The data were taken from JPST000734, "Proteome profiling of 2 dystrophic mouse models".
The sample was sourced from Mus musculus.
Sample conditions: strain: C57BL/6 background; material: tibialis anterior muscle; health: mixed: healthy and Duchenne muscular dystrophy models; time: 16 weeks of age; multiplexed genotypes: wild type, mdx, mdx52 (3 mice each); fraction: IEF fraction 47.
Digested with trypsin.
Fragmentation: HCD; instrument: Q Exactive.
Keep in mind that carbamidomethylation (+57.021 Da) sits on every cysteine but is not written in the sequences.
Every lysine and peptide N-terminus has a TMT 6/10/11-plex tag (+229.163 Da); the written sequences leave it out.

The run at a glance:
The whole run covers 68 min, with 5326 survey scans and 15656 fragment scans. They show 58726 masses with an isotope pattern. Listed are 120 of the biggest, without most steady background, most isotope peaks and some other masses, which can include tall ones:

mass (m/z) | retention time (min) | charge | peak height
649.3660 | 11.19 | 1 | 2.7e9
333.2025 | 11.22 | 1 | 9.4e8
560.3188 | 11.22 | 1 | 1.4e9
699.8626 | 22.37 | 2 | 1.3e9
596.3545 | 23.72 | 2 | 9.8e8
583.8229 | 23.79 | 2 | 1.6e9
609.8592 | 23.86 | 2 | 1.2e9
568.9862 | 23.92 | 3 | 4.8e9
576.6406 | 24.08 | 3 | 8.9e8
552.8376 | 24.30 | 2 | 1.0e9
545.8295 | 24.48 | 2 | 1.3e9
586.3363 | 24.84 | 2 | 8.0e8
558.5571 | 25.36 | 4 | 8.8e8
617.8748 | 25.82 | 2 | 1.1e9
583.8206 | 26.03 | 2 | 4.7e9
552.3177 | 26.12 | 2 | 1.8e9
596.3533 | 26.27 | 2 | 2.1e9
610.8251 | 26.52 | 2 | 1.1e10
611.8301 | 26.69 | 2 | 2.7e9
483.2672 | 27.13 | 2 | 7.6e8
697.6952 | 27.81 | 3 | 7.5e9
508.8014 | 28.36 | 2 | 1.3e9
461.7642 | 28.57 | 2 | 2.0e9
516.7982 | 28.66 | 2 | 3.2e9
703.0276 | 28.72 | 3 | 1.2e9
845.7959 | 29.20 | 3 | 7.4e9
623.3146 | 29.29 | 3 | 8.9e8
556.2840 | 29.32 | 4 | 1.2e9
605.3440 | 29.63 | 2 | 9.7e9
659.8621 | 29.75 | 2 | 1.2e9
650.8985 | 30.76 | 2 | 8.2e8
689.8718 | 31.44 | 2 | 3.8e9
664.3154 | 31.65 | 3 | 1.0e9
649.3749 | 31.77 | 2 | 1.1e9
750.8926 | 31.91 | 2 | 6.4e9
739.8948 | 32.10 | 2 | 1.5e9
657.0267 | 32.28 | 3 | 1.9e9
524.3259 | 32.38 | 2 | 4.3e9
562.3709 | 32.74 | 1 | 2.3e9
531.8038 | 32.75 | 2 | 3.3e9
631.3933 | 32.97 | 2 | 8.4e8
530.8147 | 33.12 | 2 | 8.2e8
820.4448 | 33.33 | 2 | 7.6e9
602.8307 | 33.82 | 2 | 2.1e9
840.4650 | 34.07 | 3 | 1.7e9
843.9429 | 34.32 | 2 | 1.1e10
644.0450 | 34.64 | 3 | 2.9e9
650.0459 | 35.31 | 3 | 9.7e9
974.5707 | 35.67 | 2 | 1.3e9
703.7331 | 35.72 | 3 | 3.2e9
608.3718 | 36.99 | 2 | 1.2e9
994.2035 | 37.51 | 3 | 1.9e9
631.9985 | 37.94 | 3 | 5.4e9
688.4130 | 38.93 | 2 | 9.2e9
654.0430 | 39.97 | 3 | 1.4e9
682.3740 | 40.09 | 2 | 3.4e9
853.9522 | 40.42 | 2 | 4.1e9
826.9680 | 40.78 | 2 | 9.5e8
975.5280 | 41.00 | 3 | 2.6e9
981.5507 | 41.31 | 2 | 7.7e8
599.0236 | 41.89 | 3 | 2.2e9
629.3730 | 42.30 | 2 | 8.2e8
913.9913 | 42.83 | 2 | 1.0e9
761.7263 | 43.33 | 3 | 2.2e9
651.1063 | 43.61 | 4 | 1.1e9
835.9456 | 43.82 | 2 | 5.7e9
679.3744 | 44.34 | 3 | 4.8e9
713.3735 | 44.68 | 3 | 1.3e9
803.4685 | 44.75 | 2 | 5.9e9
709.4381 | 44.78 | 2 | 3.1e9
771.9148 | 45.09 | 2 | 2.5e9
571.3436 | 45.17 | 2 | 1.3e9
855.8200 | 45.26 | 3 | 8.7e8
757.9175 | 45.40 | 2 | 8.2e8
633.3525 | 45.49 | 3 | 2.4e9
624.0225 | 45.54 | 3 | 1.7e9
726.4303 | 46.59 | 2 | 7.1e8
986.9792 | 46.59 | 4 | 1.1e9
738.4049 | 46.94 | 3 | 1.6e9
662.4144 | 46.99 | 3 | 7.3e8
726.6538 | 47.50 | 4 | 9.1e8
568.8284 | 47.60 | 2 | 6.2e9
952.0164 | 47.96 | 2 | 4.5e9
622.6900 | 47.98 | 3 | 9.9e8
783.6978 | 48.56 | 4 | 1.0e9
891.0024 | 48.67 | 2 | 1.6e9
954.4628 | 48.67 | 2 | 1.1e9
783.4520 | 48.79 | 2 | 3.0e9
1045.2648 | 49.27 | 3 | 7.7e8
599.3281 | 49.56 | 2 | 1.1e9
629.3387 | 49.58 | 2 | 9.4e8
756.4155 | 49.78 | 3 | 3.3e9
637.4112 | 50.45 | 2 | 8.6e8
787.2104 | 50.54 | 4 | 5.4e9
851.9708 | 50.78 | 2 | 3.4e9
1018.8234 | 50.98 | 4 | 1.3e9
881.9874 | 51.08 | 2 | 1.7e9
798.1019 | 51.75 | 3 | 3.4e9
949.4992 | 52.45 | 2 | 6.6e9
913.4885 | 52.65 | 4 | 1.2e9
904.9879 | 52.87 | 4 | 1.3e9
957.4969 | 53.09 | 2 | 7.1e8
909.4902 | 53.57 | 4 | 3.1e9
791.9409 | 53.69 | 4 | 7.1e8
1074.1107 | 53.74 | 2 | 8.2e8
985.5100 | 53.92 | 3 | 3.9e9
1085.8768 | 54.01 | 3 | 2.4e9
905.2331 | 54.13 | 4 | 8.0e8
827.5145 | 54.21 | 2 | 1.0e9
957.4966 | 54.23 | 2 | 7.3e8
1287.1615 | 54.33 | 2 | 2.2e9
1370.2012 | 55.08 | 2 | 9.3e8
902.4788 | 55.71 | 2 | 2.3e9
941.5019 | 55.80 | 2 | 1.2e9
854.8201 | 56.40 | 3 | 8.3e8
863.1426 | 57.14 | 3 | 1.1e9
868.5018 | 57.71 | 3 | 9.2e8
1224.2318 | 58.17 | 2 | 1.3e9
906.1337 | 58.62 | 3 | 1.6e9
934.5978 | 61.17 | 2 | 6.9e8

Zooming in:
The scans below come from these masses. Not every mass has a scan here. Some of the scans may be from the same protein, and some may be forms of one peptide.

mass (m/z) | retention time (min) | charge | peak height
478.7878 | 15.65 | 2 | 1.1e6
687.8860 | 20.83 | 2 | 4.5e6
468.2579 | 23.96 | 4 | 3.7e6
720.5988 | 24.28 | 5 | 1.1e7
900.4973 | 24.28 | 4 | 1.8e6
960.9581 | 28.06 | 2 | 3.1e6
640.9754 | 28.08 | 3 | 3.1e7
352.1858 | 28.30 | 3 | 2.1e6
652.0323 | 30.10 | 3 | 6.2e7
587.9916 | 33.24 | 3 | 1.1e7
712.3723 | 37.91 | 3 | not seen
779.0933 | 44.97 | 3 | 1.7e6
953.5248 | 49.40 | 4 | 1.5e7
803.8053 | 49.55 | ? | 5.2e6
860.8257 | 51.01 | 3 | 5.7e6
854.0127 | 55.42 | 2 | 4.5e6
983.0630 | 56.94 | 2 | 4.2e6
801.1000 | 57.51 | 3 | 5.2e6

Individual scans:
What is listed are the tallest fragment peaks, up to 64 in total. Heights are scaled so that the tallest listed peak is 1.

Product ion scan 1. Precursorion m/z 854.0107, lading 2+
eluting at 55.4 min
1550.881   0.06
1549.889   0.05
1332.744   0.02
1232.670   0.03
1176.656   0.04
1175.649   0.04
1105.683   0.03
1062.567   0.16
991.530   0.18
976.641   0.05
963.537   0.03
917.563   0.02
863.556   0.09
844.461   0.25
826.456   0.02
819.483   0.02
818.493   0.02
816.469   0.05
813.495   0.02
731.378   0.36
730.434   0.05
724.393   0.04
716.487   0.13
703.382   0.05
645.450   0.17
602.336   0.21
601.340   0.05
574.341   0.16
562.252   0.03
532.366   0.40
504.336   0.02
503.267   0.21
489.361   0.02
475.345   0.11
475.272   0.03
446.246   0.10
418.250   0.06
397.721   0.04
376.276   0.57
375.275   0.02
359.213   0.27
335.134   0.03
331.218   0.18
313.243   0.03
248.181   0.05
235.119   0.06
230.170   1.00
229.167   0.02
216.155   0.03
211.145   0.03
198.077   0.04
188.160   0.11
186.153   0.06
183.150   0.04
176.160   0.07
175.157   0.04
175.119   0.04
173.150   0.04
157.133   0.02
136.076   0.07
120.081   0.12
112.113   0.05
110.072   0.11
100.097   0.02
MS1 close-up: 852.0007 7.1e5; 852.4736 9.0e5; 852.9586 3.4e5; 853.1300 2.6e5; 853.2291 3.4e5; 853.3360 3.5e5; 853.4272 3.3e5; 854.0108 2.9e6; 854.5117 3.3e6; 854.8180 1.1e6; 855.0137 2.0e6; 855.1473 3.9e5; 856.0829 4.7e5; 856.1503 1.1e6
Plausible peptides:
1) ESGVELFAIGVK, firm, 99%
Peak assignments: 120.081 (immonium F) | 230.170 (intact tag) | 331.218 (a1) | 359.213 (b1) | 376.276 (y1) | 418.250 (a2) | 446.246 (b2) | 475.272 (a3) | 475.345 (y2) | 503.267 (b3) | 532.366 (y3) | 574.341 (a4) | 602.336 (b4) | 645.450 (y4) | 703.382 (a5) | 716.487 (y5) | 731.378 (b5) | 816.469 (a6) | 826.456 (b6-18) | 844.461 (b6) | 863.556 (y6) | 963.537 (a7) | 976.641 (y7) | 991.530 (b7) | 1062.567 (b8) | 1105.683 (y8) | 1175.649 (b9) | 1176.656 (b9 13C) | 1232.670 (b10)

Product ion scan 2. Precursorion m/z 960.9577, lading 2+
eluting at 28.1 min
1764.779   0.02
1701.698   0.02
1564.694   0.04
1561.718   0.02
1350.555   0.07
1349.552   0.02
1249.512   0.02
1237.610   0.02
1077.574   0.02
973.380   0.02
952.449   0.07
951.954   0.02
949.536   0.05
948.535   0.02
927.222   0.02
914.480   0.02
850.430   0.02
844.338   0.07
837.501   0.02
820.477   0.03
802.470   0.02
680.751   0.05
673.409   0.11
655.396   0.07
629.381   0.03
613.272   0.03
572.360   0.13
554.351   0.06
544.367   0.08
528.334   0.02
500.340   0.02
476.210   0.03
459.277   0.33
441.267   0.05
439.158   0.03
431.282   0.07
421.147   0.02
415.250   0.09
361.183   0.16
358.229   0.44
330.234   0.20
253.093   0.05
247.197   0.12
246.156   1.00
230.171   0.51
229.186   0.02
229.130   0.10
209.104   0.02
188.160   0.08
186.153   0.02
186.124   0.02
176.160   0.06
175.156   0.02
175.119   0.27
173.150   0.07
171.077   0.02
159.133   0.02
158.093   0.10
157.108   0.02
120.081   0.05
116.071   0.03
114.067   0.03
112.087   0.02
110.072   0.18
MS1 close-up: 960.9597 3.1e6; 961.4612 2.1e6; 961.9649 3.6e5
Plausible peptides:
1) QTITFQECAHDDAR, firm, 99%
Peak assignments: 110.072 (immonium H) | 112.087 (immonium R-17) | 120.081 (immonium F) | 157.108 (y1-18) | 158.093 (y1-17) | 175.119 (y1) | 209.104 (internal-AH) | 229.130 (y2-17) | 230.171 (intact tag) | 246.156 (y2) | 253.093 (internal-HD) | 330.234 (a1) | 358.229 (b1) | 361.183 (y3) | 431.282 (a2) | 439.158 (internal-AHDD) | 441.267 (b2-18) | 459.277 (b2) | 476.210 (y4) | 544.367 (a3) | 554.351 (b3-18) | 572.360 (b3) | 613.272 (y5) | 655.396 (b4-18) | 673.409 (b4) | 802.470 (b5-18) | 820.477 (b5) | 844.338 (y7) | 948.535 (b6) | 951.954 (precursor-18^2+) | 952.449 (precursor-17^2+) | 973.380 (y8) | 1077.574 (b7) | 1237.610 (b8) | 1349.552 (y11)

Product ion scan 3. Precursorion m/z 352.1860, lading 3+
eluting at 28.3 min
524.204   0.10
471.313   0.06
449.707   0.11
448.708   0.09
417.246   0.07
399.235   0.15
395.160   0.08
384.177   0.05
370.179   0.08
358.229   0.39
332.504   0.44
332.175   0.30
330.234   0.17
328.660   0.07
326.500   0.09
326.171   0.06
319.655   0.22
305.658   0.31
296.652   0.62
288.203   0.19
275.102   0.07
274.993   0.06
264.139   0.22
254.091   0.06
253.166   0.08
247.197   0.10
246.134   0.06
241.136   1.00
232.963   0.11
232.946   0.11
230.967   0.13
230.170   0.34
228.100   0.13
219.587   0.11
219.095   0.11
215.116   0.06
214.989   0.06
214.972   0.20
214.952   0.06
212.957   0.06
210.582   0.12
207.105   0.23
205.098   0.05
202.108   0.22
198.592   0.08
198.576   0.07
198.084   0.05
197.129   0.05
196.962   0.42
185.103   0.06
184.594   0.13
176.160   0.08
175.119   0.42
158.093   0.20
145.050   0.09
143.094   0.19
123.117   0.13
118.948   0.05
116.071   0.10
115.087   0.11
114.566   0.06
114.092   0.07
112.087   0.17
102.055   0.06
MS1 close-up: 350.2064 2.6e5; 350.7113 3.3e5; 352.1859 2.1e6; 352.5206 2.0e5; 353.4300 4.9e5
Plausible peptides:
1) SSSM[Oxidation]EIR, good, 90%
Peak assignments: 102.055 (immonium E) | 112.087 (immonium R-17) | 158.093 (y1-17) | 175.119 (y1) | 230.170 (intact tag) | 288.203 (y2) | 399.235 (y3-18) | 417.246 (y3)

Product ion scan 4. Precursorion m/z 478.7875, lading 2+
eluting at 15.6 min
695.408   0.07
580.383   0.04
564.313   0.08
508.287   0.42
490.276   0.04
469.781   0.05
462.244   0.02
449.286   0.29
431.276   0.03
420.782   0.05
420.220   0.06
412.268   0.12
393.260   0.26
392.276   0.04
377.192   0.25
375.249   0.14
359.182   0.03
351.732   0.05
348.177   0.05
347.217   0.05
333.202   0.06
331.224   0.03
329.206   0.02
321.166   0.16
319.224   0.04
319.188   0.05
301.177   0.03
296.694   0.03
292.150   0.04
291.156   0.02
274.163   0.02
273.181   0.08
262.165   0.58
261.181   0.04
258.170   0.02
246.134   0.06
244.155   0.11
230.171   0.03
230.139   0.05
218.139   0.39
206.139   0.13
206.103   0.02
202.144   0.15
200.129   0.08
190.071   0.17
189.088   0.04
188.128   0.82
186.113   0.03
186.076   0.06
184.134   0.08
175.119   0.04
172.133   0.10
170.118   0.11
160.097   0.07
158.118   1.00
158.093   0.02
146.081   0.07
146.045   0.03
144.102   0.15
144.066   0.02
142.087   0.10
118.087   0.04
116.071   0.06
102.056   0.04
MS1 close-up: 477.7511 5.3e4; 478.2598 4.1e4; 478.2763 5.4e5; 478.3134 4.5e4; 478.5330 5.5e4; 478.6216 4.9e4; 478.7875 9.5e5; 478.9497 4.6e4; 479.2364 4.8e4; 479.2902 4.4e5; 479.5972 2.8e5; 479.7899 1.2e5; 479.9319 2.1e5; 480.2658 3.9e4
Plausible peptides: unknown

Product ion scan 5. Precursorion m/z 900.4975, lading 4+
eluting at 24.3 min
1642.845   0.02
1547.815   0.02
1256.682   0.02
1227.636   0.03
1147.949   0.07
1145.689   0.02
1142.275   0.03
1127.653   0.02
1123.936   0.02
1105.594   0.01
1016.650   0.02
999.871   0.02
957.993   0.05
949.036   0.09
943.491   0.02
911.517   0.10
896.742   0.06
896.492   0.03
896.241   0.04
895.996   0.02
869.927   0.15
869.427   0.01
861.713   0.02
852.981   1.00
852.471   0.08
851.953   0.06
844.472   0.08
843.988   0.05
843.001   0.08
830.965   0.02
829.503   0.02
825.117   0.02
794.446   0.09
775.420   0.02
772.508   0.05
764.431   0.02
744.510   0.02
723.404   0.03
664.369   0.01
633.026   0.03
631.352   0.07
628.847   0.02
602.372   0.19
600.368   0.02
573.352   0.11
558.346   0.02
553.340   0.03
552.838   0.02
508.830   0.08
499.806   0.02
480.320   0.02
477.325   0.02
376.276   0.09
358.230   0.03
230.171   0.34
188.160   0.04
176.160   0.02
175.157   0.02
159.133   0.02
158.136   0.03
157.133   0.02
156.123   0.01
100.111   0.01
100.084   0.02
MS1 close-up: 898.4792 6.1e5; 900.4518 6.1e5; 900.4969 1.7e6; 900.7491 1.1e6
Plausible peptides:
1) QGKPEEEAKPDEQGQDEGKPEK, firm, 99%
Peak assignments: 230.171 (intact tag) | 358.230 (b1) | 376.276 (y1) | 480.320 (y4^2+) | 499.806 (b5^2+) | 508.830 (y5^2+) | 558.346 (internal-EAK) | 573.352 (y6^2+) | 602.372 (y3) | 628.847 (b7^2+) | 633.026 (b11^3+) | 664.369 (b8^2+) | 723.404 (y9^2+) | 744.510 (a3) | 772.508 (b3) | 843.001 (b9^2+) | 851.953 (y11^2+) | 895.996 (precursor-18^4+) | 896.241 (precursor-17^4+) | 896.492 (precursor-17^4+ 13C) | 896.742 (precursor-17^4+ 13C2) | 949.036 (b11^2+) | 957.993 (y13^2+) | 999.871 (b19^3+) | 1016.650 (y5) | 1127.653 (b6) | 1145.689 (y6) | 1227.636 (b16^2+) | 1256.682 (b7) | 1547.815 (b20^2+)

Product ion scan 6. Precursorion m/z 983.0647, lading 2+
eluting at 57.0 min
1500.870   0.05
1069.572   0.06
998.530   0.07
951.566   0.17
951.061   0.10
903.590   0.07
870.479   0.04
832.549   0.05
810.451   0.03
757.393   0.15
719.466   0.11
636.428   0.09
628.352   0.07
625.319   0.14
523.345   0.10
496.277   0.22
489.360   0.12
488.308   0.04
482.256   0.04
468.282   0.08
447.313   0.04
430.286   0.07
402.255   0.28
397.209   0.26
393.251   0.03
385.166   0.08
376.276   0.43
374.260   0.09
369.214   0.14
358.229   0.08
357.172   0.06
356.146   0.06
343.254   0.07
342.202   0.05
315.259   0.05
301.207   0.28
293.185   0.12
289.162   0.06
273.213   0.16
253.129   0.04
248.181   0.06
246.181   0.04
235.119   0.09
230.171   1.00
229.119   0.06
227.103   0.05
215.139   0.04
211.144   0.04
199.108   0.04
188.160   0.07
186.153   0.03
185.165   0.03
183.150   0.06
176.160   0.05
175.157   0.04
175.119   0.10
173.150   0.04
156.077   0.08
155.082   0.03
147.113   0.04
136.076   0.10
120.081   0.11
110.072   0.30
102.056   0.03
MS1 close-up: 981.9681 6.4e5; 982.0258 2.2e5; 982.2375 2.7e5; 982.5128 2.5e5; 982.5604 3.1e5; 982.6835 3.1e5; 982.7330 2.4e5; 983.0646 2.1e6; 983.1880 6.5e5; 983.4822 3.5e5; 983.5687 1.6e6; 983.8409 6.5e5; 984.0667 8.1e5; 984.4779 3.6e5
Plausible peptides:
1) ATPEEIQALM[Oxidation]FLK, firm, 99%
Peak assignments: 102.056 (immonium E) | 120.081 (immonium F) | 230.171 (intact tag) | 273.213 (a1) | 301.207 (b1) | 356.146 (internal-PEE) | 374.260 (a2) | 376.276 (y1) | 402.255 (b2) | 489.360 (y2) | 628.352 (b4) | 636.428 (y3) | 719.466 (y4-64) | 757.393 (b5) | 832.549 (y5-64) | 870.479 (b6) | 903.590 (y6-64) | 951.061 (precursor-64^2+) | 951.566 (precursor-64^2+ 13C) | 998.530 (b7) | 1069.572 (b8)

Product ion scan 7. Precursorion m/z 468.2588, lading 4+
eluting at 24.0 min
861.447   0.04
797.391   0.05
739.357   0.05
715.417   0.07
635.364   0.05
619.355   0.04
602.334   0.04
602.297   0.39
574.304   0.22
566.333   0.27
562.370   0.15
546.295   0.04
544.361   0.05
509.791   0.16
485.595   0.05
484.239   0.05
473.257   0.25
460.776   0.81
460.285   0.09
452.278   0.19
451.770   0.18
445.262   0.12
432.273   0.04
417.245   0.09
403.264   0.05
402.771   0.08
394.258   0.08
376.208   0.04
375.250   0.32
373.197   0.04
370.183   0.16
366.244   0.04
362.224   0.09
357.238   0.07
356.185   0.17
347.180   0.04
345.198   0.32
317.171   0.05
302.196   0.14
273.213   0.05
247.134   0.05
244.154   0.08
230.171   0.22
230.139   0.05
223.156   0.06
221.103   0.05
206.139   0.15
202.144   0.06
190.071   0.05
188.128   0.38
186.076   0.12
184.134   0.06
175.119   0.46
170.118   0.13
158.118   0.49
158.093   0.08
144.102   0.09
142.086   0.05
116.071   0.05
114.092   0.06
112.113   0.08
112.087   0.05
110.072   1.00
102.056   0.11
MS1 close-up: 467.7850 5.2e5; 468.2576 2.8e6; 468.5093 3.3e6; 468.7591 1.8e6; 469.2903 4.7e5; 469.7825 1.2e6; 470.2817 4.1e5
Plausible peptides:
1) DQEHLDKEIER, firm, 99%
Peak assignments: 102.056 (immonium E) | 110.072 (immonium H) | 112.087 (immonium R-17) | 158.093 (y1-17) | 175.119 (y1) | 230.171 (intact tag) | 345.198 (b1) | 370.183 (b4^2+) | 417.245 (y3) | 445.262 (a2) | 452.278 (y5^2+) | 473.257 (b2) | 484.239 (b6^2+) | 509.791 (y6^2+) | 546.295 (y4) | 566.333 (y7^2+) | 574.304 (a3) | 602.297 (b3) | 602.334 (internal-DKE) | 715.417 (internal-LDKE) | 739.357 (b4)

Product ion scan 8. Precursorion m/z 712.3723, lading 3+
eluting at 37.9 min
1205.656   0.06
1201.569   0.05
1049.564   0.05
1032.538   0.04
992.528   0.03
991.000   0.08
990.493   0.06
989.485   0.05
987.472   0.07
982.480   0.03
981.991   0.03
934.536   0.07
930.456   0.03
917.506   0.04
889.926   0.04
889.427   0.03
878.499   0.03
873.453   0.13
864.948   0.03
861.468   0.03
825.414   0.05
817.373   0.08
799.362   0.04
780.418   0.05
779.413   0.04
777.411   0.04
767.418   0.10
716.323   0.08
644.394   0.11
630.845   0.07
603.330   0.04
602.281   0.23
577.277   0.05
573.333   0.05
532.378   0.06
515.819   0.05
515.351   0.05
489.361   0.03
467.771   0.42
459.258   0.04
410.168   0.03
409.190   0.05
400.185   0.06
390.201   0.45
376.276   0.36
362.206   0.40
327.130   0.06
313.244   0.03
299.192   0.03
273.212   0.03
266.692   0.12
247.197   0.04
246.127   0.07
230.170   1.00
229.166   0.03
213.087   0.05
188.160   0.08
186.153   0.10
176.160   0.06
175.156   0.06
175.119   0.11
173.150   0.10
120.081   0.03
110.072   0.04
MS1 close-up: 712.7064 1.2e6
Plausible peptides:
1) CPDNTLGVDCIERK, firm, 99%
Peak assignments: 213.087 (internal-PD) | 230.170 (intact tag) | 266.692 (y2^2+) | 327.130 (internal-PDN) | 362.206 (a1) | 376.276 (y1) | 390.201 (b1) | 459.258 (a2) | 467.771 (y5^2+) | 515.351 (y2-17) | 532.378 (y2) | 602.281 (b3) | 603.330 (y8^2+) | 644.394 (y3-17) | 716.323 (b4) | 767.418 (y11^2+) | 799.362 (b5-18) | 817.373 (b5) | 864.948 (y13-17^2+) | 873.453 (y13^2+) | 917.506 (y5-17) | 930.456 (b6) | 934.536 (y5) | 987.472 (b7) | 1032.538 (y6-17) | 1049.564 (y6) | 1201.569 (b9) | 1205.656 (y8)

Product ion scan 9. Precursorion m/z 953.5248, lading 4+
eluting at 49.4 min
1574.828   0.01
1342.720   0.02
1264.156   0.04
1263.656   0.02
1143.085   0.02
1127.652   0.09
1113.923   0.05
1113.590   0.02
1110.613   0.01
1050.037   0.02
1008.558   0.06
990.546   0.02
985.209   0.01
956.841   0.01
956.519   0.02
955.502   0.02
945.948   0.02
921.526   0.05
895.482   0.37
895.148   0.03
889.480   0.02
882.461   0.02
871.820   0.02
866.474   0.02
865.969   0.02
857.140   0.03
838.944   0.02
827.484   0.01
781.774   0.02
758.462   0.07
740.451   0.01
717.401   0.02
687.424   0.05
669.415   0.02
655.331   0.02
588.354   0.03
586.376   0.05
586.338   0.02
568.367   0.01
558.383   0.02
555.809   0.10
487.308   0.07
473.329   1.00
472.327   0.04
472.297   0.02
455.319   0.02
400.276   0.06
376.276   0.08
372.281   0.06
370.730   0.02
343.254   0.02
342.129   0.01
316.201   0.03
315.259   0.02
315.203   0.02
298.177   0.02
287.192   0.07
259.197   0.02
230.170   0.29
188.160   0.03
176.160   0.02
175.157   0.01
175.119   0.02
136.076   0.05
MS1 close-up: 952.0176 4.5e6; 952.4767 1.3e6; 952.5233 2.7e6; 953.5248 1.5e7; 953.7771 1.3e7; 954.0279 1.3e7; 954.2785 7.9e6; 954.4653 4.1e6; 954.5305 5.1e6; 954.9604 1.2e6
Plausible peptides:
1) GISVTAYSPLGSPDRPSAKPEDPSLLEDPK, firm, 99%
Peak assignments: 136.076 (immonium Y) | 230.170 (intact tag) | 259.197 (a1) | 287.192 (b1) | 298.177 (internal-SPL) | 342.129 (internal-PED) | 372.281 (a2) | 376.276 (y1) | 400.276 (b2) | 455.319 (y2-18) | 473.329 (y2) | 487.308 (b3) | 558.383 (a4) | 568.367 (b4-18) | 586.376 (b4) | 588.354 (y3) | 655.331 (internal-PSLLED) | 669.415 (b5-18) | 687.424 (b5) | 717.401 (y4) | 740.451 (b6-18) | 758.462 (b6) | 781.774 (b19^3+) | 857.140 (b21^3+) | 865.969 (b15^2+) | 866.474 (b15^2+ 13C) | 895.482 (b22^3+) | 921.526 (b7) | 956.841 (b24^3+) | 990.546 (b8-18) | 1008.558 (b8) | 1113.590 (b28^3+) | 1113.923 (b28^3+ 13C) | 1127.652 (y8) | 1342.720 (b22^2+) | 1574.828 (b14)

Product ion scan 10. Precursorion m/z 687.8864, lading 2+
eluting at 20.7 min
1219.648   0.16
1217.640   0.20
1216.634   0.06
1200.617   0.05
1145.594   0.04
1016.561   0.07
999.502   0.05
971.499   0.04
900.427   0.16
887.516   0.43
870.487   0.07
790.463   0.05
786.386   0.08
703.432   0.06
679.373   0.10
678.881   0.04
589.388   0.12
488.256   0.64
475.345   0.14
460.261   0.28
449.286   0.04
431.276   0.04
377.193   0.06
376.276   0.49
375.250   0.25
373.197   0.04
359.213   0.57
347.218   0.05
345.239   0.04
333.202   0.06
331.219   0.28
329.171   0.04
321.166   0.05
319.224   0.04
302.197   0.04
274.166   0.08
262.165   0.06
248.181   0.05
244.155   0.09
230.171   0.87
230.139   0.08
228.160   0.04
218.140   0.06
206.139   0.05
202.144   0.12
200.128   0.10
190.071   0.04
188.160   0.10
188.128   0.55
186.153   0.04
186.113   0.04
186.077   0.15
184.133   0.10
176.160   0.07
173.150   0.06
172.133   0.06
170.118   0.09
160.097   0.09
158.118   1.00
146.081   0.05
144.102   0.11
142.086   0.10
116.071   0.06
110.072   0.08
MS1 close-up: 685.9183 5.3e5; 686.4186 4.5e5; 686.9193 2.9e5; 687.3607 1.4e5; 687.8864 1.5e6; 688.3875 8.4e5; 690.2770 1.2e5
Plausible peptides:
1) EEPSNNVK, firm, 99%
Peak assignments: 230.171 (intact tag) | 331.219 (a1) | 359.213 (b1) | 376.276 (y1) | 460.261 (a2) | 475.345 (y2) | 488.256 (b2) | 589.388 (y3) | 678.881 (precursor-18^2+) | 679.373 (precursor-17^2+) | 703.432 (y4) | 786.386 (b5) | 790.463 (y5) | 870.487 (y6-17) | 887.516 (y6) | 900.427 (b6) | 971.499 (a7) | 999.502 (b7) | 1016.561 (y7)

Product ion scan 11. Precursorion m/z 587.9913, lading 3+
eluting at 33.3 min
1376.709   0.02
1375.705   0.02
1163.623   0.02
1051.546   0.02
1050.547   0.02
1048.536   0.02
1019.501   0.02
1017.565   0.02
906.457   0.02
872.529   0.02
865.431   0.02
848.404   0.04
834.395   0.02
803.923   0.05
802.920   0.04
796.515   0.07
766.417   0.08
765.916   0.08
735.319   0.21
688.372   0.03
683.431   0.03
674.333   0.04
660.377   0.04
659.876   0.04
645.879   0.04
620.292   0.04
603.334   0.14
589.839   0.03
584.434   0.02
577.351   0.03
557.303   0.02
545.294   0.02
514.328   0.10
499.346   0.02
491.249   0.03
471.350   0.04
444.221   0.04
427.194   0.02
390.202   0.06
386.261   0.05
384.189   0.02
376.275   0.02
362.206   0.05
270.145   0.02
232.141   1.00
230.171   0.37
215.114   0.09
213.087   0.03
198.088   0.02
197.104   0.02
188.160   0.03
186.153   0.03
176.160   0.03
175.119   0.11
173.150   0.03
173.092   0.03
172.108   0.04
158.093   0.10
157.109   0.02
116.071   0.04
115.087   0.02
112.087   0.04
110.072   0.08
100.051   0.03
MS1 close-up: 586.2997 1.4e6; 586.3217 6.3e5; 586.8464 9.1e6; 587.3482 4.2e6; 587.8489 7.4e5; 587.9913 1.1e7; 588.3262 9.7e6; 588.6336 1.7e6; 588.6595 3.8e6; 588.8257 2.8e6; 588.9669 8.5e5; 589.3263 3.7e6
Plausible peptides:
1) CTEDIKLPDGR, firm, 99%
Peak assignments: 112.087 (immonium R-17) | 157.109 (y1-18) | 158.093 (y1-17) | 175.119 (y1) | 213.087 (internal-PD) | 215.114 (y2-17) | 230.171 (intact tag) | 232.141 (y2) | 362.206 (a1) | 390.202 (b1) | 427.194 (y4-17) | 444.221 (y4) | 471.350 (internal-IK) | 491.249 (b2) | 514.328 (y7^2+) | 557.303 (y5) | 584.434 (internal-IKL) | 603.334 (b6^2+) | 620.292 (b3) | 659.876 (b7^2+) | 660.377 (b7^2+ 13C) | 683.431 (internal-KLPD) | 735.319 (b4) | 765.916 (b9^2+) | 766.417 (b9^2+ 13C) | 848.404 (b5)

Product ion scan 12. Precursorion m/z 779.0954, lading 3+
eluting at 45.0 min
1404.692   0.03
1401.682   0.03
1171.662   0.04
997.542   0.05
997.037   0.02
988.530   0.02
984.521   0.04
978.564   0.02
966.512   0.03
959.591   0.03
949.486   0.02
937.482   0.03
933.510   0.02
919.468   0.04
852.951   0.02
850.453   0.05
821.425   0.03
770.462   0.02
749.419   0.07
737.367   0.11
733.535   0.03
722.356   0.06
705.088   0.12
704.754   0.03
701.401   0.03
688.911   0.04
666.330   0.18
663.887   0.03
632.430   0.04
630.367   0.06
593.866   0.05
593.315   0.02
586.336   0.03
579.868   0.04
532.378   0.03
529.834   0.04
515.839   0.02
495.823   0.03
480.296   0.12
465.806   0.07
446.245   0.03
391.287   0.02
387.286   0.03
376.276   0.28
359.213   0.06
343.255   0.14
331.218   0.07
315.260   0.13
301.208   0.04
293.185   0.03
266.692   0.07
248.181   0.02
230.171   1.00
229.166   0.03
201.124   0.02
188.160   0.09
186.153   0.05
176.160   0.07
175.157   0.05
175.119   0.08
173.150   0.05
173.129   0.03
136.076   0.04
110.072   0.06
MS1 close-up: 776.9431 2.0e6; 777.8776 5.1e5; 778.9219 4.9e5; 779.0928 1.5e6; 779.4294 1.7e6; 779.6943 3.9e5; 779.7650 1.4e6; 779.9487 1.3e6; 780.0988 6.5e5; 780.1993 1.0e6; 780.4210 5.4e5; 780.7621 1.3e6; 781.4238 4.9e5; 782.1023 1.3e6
Plausible peptides:
1) GTYDAISLNPDNAIEKR, firm, 99%
Peak assignments: 136.076 (immonium Y) | 175.119 (y1) | 230.171 (intact tag) | 266.692 (y2^2+) | 480.296 (y6^2+) | 532.378 (y2) | 586.336 (y8^2+) | 666.330 (b4) | 737.367 (b5) | 850.453 (b6) | 919.468 (b7-18) | 937.482 (b7) | 959.591 (y6) | 1171.662 (y8)

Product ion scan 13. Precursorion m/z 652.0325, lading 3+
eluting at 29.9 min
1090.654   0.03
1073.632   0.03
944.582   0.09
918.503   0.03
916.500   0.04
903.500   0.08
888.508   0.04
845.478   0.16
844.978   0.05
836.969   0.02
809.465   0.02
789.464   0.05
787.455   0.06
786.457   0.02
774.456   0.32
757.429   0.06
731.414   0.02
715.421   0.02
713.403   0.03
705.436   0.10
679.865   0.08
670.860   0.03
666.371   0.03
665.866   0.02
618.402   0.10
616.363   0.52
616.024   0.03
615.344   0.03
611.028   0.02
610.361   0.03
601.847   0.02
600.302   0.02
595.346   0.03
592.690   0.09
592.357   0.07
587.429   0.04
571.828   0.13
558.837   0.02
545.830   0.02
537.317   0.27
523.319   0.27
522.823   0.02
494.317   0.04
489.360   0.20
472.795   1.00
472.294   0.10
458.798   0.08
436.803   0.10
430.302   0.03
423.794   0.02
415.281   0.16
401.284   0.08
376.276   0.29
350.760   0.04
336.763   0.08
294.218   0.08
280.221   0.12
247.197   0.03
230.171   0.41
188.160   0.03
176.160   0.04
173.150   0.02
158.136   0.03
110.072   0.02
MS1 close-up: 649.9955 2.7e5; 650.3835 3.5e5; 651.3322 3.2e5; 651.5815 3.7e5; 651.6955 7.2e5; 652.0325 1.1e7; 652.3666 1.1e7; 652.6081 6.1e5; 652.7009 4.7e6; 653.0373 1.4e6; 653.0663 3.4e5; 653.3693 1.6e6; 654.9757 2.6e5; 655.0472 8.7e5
Plausible peptides:
1) KIEDELITFVCE, fair, 70%
Peak assignments: 230.171 (intact tag) | 294.218 (b1^2+) | 350.760 (b2^2+) | 415.281 (b3^2+) | 472.795 (b4^2+) | 537.317 (b5^2+) | 587.429 (b1) | 774.456 (b9^2+) | 944.582 (b4) | 1073.632 (b5)

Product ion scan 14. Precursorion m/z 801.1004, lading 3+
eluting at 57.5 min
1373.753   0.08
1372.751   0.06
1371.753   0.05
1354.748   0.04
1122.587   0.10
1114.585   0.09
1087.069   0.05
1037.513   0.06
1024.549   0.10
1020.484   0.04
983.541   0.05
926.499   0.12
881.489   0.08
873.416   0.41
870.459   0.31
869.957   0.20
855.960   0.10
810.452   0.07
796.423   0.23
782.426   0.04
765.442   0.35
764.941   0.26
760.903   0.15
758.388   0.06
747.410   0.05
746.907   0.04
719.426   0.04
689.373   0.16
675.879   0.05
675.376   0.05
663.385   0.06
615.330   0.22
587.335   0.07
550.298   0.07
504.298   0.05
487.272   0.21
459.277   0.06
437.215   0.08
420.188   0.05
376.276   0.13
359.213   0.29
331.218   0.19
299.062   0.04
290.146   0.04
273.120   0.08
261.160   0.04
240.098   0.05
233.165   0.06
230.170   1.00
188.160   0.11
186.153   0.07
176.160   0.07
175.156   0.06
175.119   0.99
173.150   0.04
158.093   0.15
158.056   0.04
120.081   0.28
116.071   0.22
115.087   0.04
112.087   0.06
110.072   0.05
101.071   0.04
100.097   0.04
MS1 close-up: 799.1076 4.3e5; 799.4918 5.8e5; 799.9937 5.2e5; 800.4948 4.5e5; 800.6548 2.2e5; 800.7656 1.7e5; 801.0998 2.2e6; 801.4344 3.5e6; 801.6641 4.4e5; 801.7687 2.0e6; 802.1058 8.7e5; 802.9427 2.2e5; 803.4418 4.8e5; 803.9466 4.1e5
Plausible peptides:
1) EQQE[Methyl]DFKE[Methyl]AFLLFDR, good, 90%
Peak assignments: 101.071 (immonium Q) | 112.087 (immonium R-17) | 120.081 (immonium F) | 158.093 (y1-17) | 175.119 (y1) | 230.170 (intact tag) | 233.165 (internal-FL-28) | 261.160 (internal-FL) | 273.120 (y2-17) | 290.146 (y2) | 331.218 (a1) | 359.213 (b1) | 420.188 (y3-17) | 437.215 (y3) | 459.277 (a2) | 487.272 (b2) | 550.298 (y4) | 587.335 (a3) | 615.330 (b3) | 663.385 (y5) | 689.373 (b7^2+) | 719.426 (internal-FKE[Methyl]A) | 758.388 (b4) | 760.903 (b8^2+) | 764.941 (y10^2+) | 765.442 (y10^2+ 13C) | 796.423 (b9^2+) | 810.452 (y6) | 869.957 (b10^2+) | 870.459 (b10^2+ 13C) | 873.416 (b5) | 881.489 (y7) | 926.499 (b11^2+) | 1020.484 (b6) | 1024.549 (y8)

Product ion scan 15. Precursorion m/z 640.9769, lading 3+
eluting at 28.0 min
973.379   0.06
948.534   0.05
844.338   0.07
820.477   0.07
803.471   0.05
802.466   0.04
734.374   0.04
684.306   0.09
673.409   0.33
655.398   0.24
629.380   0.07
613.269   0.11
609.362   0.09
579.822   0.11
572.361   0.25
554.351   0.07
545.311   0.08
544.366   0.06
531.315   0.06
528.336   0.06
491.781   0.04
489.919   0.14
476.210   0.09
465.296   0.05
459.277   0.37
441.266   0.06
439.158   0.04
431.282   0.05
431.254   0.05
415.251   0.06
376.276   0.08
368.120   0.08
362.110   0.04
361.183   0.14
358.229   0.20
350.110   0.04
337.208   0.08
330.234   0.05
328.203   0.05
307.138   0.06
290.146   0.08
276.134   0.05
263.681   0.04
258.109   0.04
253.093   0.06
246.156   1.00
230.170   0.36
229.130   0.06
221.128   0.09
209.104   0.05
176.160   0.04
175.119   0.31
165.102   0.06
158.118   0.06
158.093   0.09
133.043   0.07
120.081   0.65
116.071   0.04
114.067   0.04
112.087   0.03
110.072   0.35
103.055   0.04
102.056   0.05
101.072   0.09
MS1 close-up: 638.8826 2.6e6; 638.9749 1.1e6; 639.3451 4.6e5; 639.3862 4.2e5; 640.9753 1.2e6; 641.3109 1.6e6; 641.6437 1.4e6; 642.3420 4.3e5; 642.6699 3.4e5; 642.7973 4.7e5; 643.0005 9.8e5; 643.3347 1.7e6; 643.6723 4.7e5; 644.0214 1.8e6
Same neutral mass as scan 2, in a different charge state and at about the same time. Recurring here: that scan's b6, y1, y2, y3, y4, y5, y7 and y8.
Plausible peptides:
1) QTITFQECAHDDAR, firm, 99%
Peak assignments: 101.072 (immonium Q) | 102.056 (immonium E) | 110.072 (immonium H) | 112.087 (immonium R-17) | 120.081 (immonium F) | 133.043 (immonium C(cam)) | 158.093 (y1-17) | 175.119 (y1) | 209.104 (internal-AH) | 229.130 (y2-17) | 230.170 (intact tag) | 246.156 (y2) | 253.093 (internal-HD) | 258.109 (internal-QE) | 276.134 (internal-FQ) | 307.138 (y5^2+) | 330.234 (a1) | 358.229 (b1) | 361.183 (y3) | 368.120 (internal-HDD) | 431.282 (a2) | 439.158 (internal-AHDD) | 441.266 (b2-18) | 459.277 (b2) | 476.210 (y4) | 544.366 (a3) | 554.351 (b3-18) | 572.361 (b3) | 613.269 (y5) | 655.398 (b4-18) | 673.409 (b4) | 684.306 (y6) | 802.466 (b5-18) | 820.477 (b5) | 844.338 (y7) | 948.534 (b6) | 973.379 (y8)

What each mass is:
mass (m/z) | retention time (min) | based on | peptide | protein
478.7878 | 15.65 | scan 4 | no label | -
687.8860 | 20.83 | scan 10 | EEPSNNVK | Kpnb1
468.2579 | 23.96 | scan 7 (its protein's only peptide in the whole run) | DQEHLDKEIER | Pdrg1 (rests on one peptide)
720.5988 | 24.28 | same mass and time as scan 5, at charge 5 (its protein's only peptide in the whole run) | QGKPEEEAKPDEQGQDEGKPEK | Tceal3 (rests on one peptide)
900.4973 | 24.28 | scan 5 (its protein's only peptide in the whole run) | QGKPEEEAKPDEQGQDEGKPEK | Tceal3 (rests on one peptide)
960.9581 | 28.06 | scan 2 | QTITFQECAHDDAR | Nid1
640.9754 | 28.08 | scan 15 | QTITFQECAHDDAR | Nid1
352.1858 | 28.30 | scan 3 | SSSM[Oxidation]EIR | Rab3il1
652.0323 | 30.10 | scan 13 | KIEDELITFVCE (uncertain) | Col14a1, if the peptide is right
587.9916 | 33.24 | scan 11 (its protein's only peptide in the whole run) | CTEDIKLPDGR | Cyp4f39 (rests on one peptide)
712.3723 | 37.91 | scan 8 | CPDNTLGVDCIERK | Nid1
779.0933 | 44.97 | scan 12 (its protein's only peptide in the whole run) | GTYDAISLNPDNAIEKR | Eef1akmt2 (rests on one peptide)
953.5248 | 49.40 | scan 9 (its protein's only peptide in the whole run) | GISVTAYSPLGSPDRPSAKPEDPSLLEDPK | Akr1b8 (rests on one peptide)
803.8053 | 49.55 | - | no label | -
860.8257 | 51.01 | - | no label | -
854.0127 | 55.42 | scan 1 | ESGVELFAIGVK | Col14a1
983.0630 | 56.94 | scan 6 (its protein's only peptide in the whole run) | ATPEEIQALM[Oxidation]FLK | Hdac10 (rests on one peptide)
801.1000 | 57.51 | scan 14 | EQQE[Methyl]DFKE[Methyl]AFLLFDR | Myl1

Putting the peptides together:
- Scans 2, 8 and 15: 2 peptides of Nidogen-1 (Nid1, P10493). These scans cover residues 609-622 and 1232-1245 of its 1245 residues.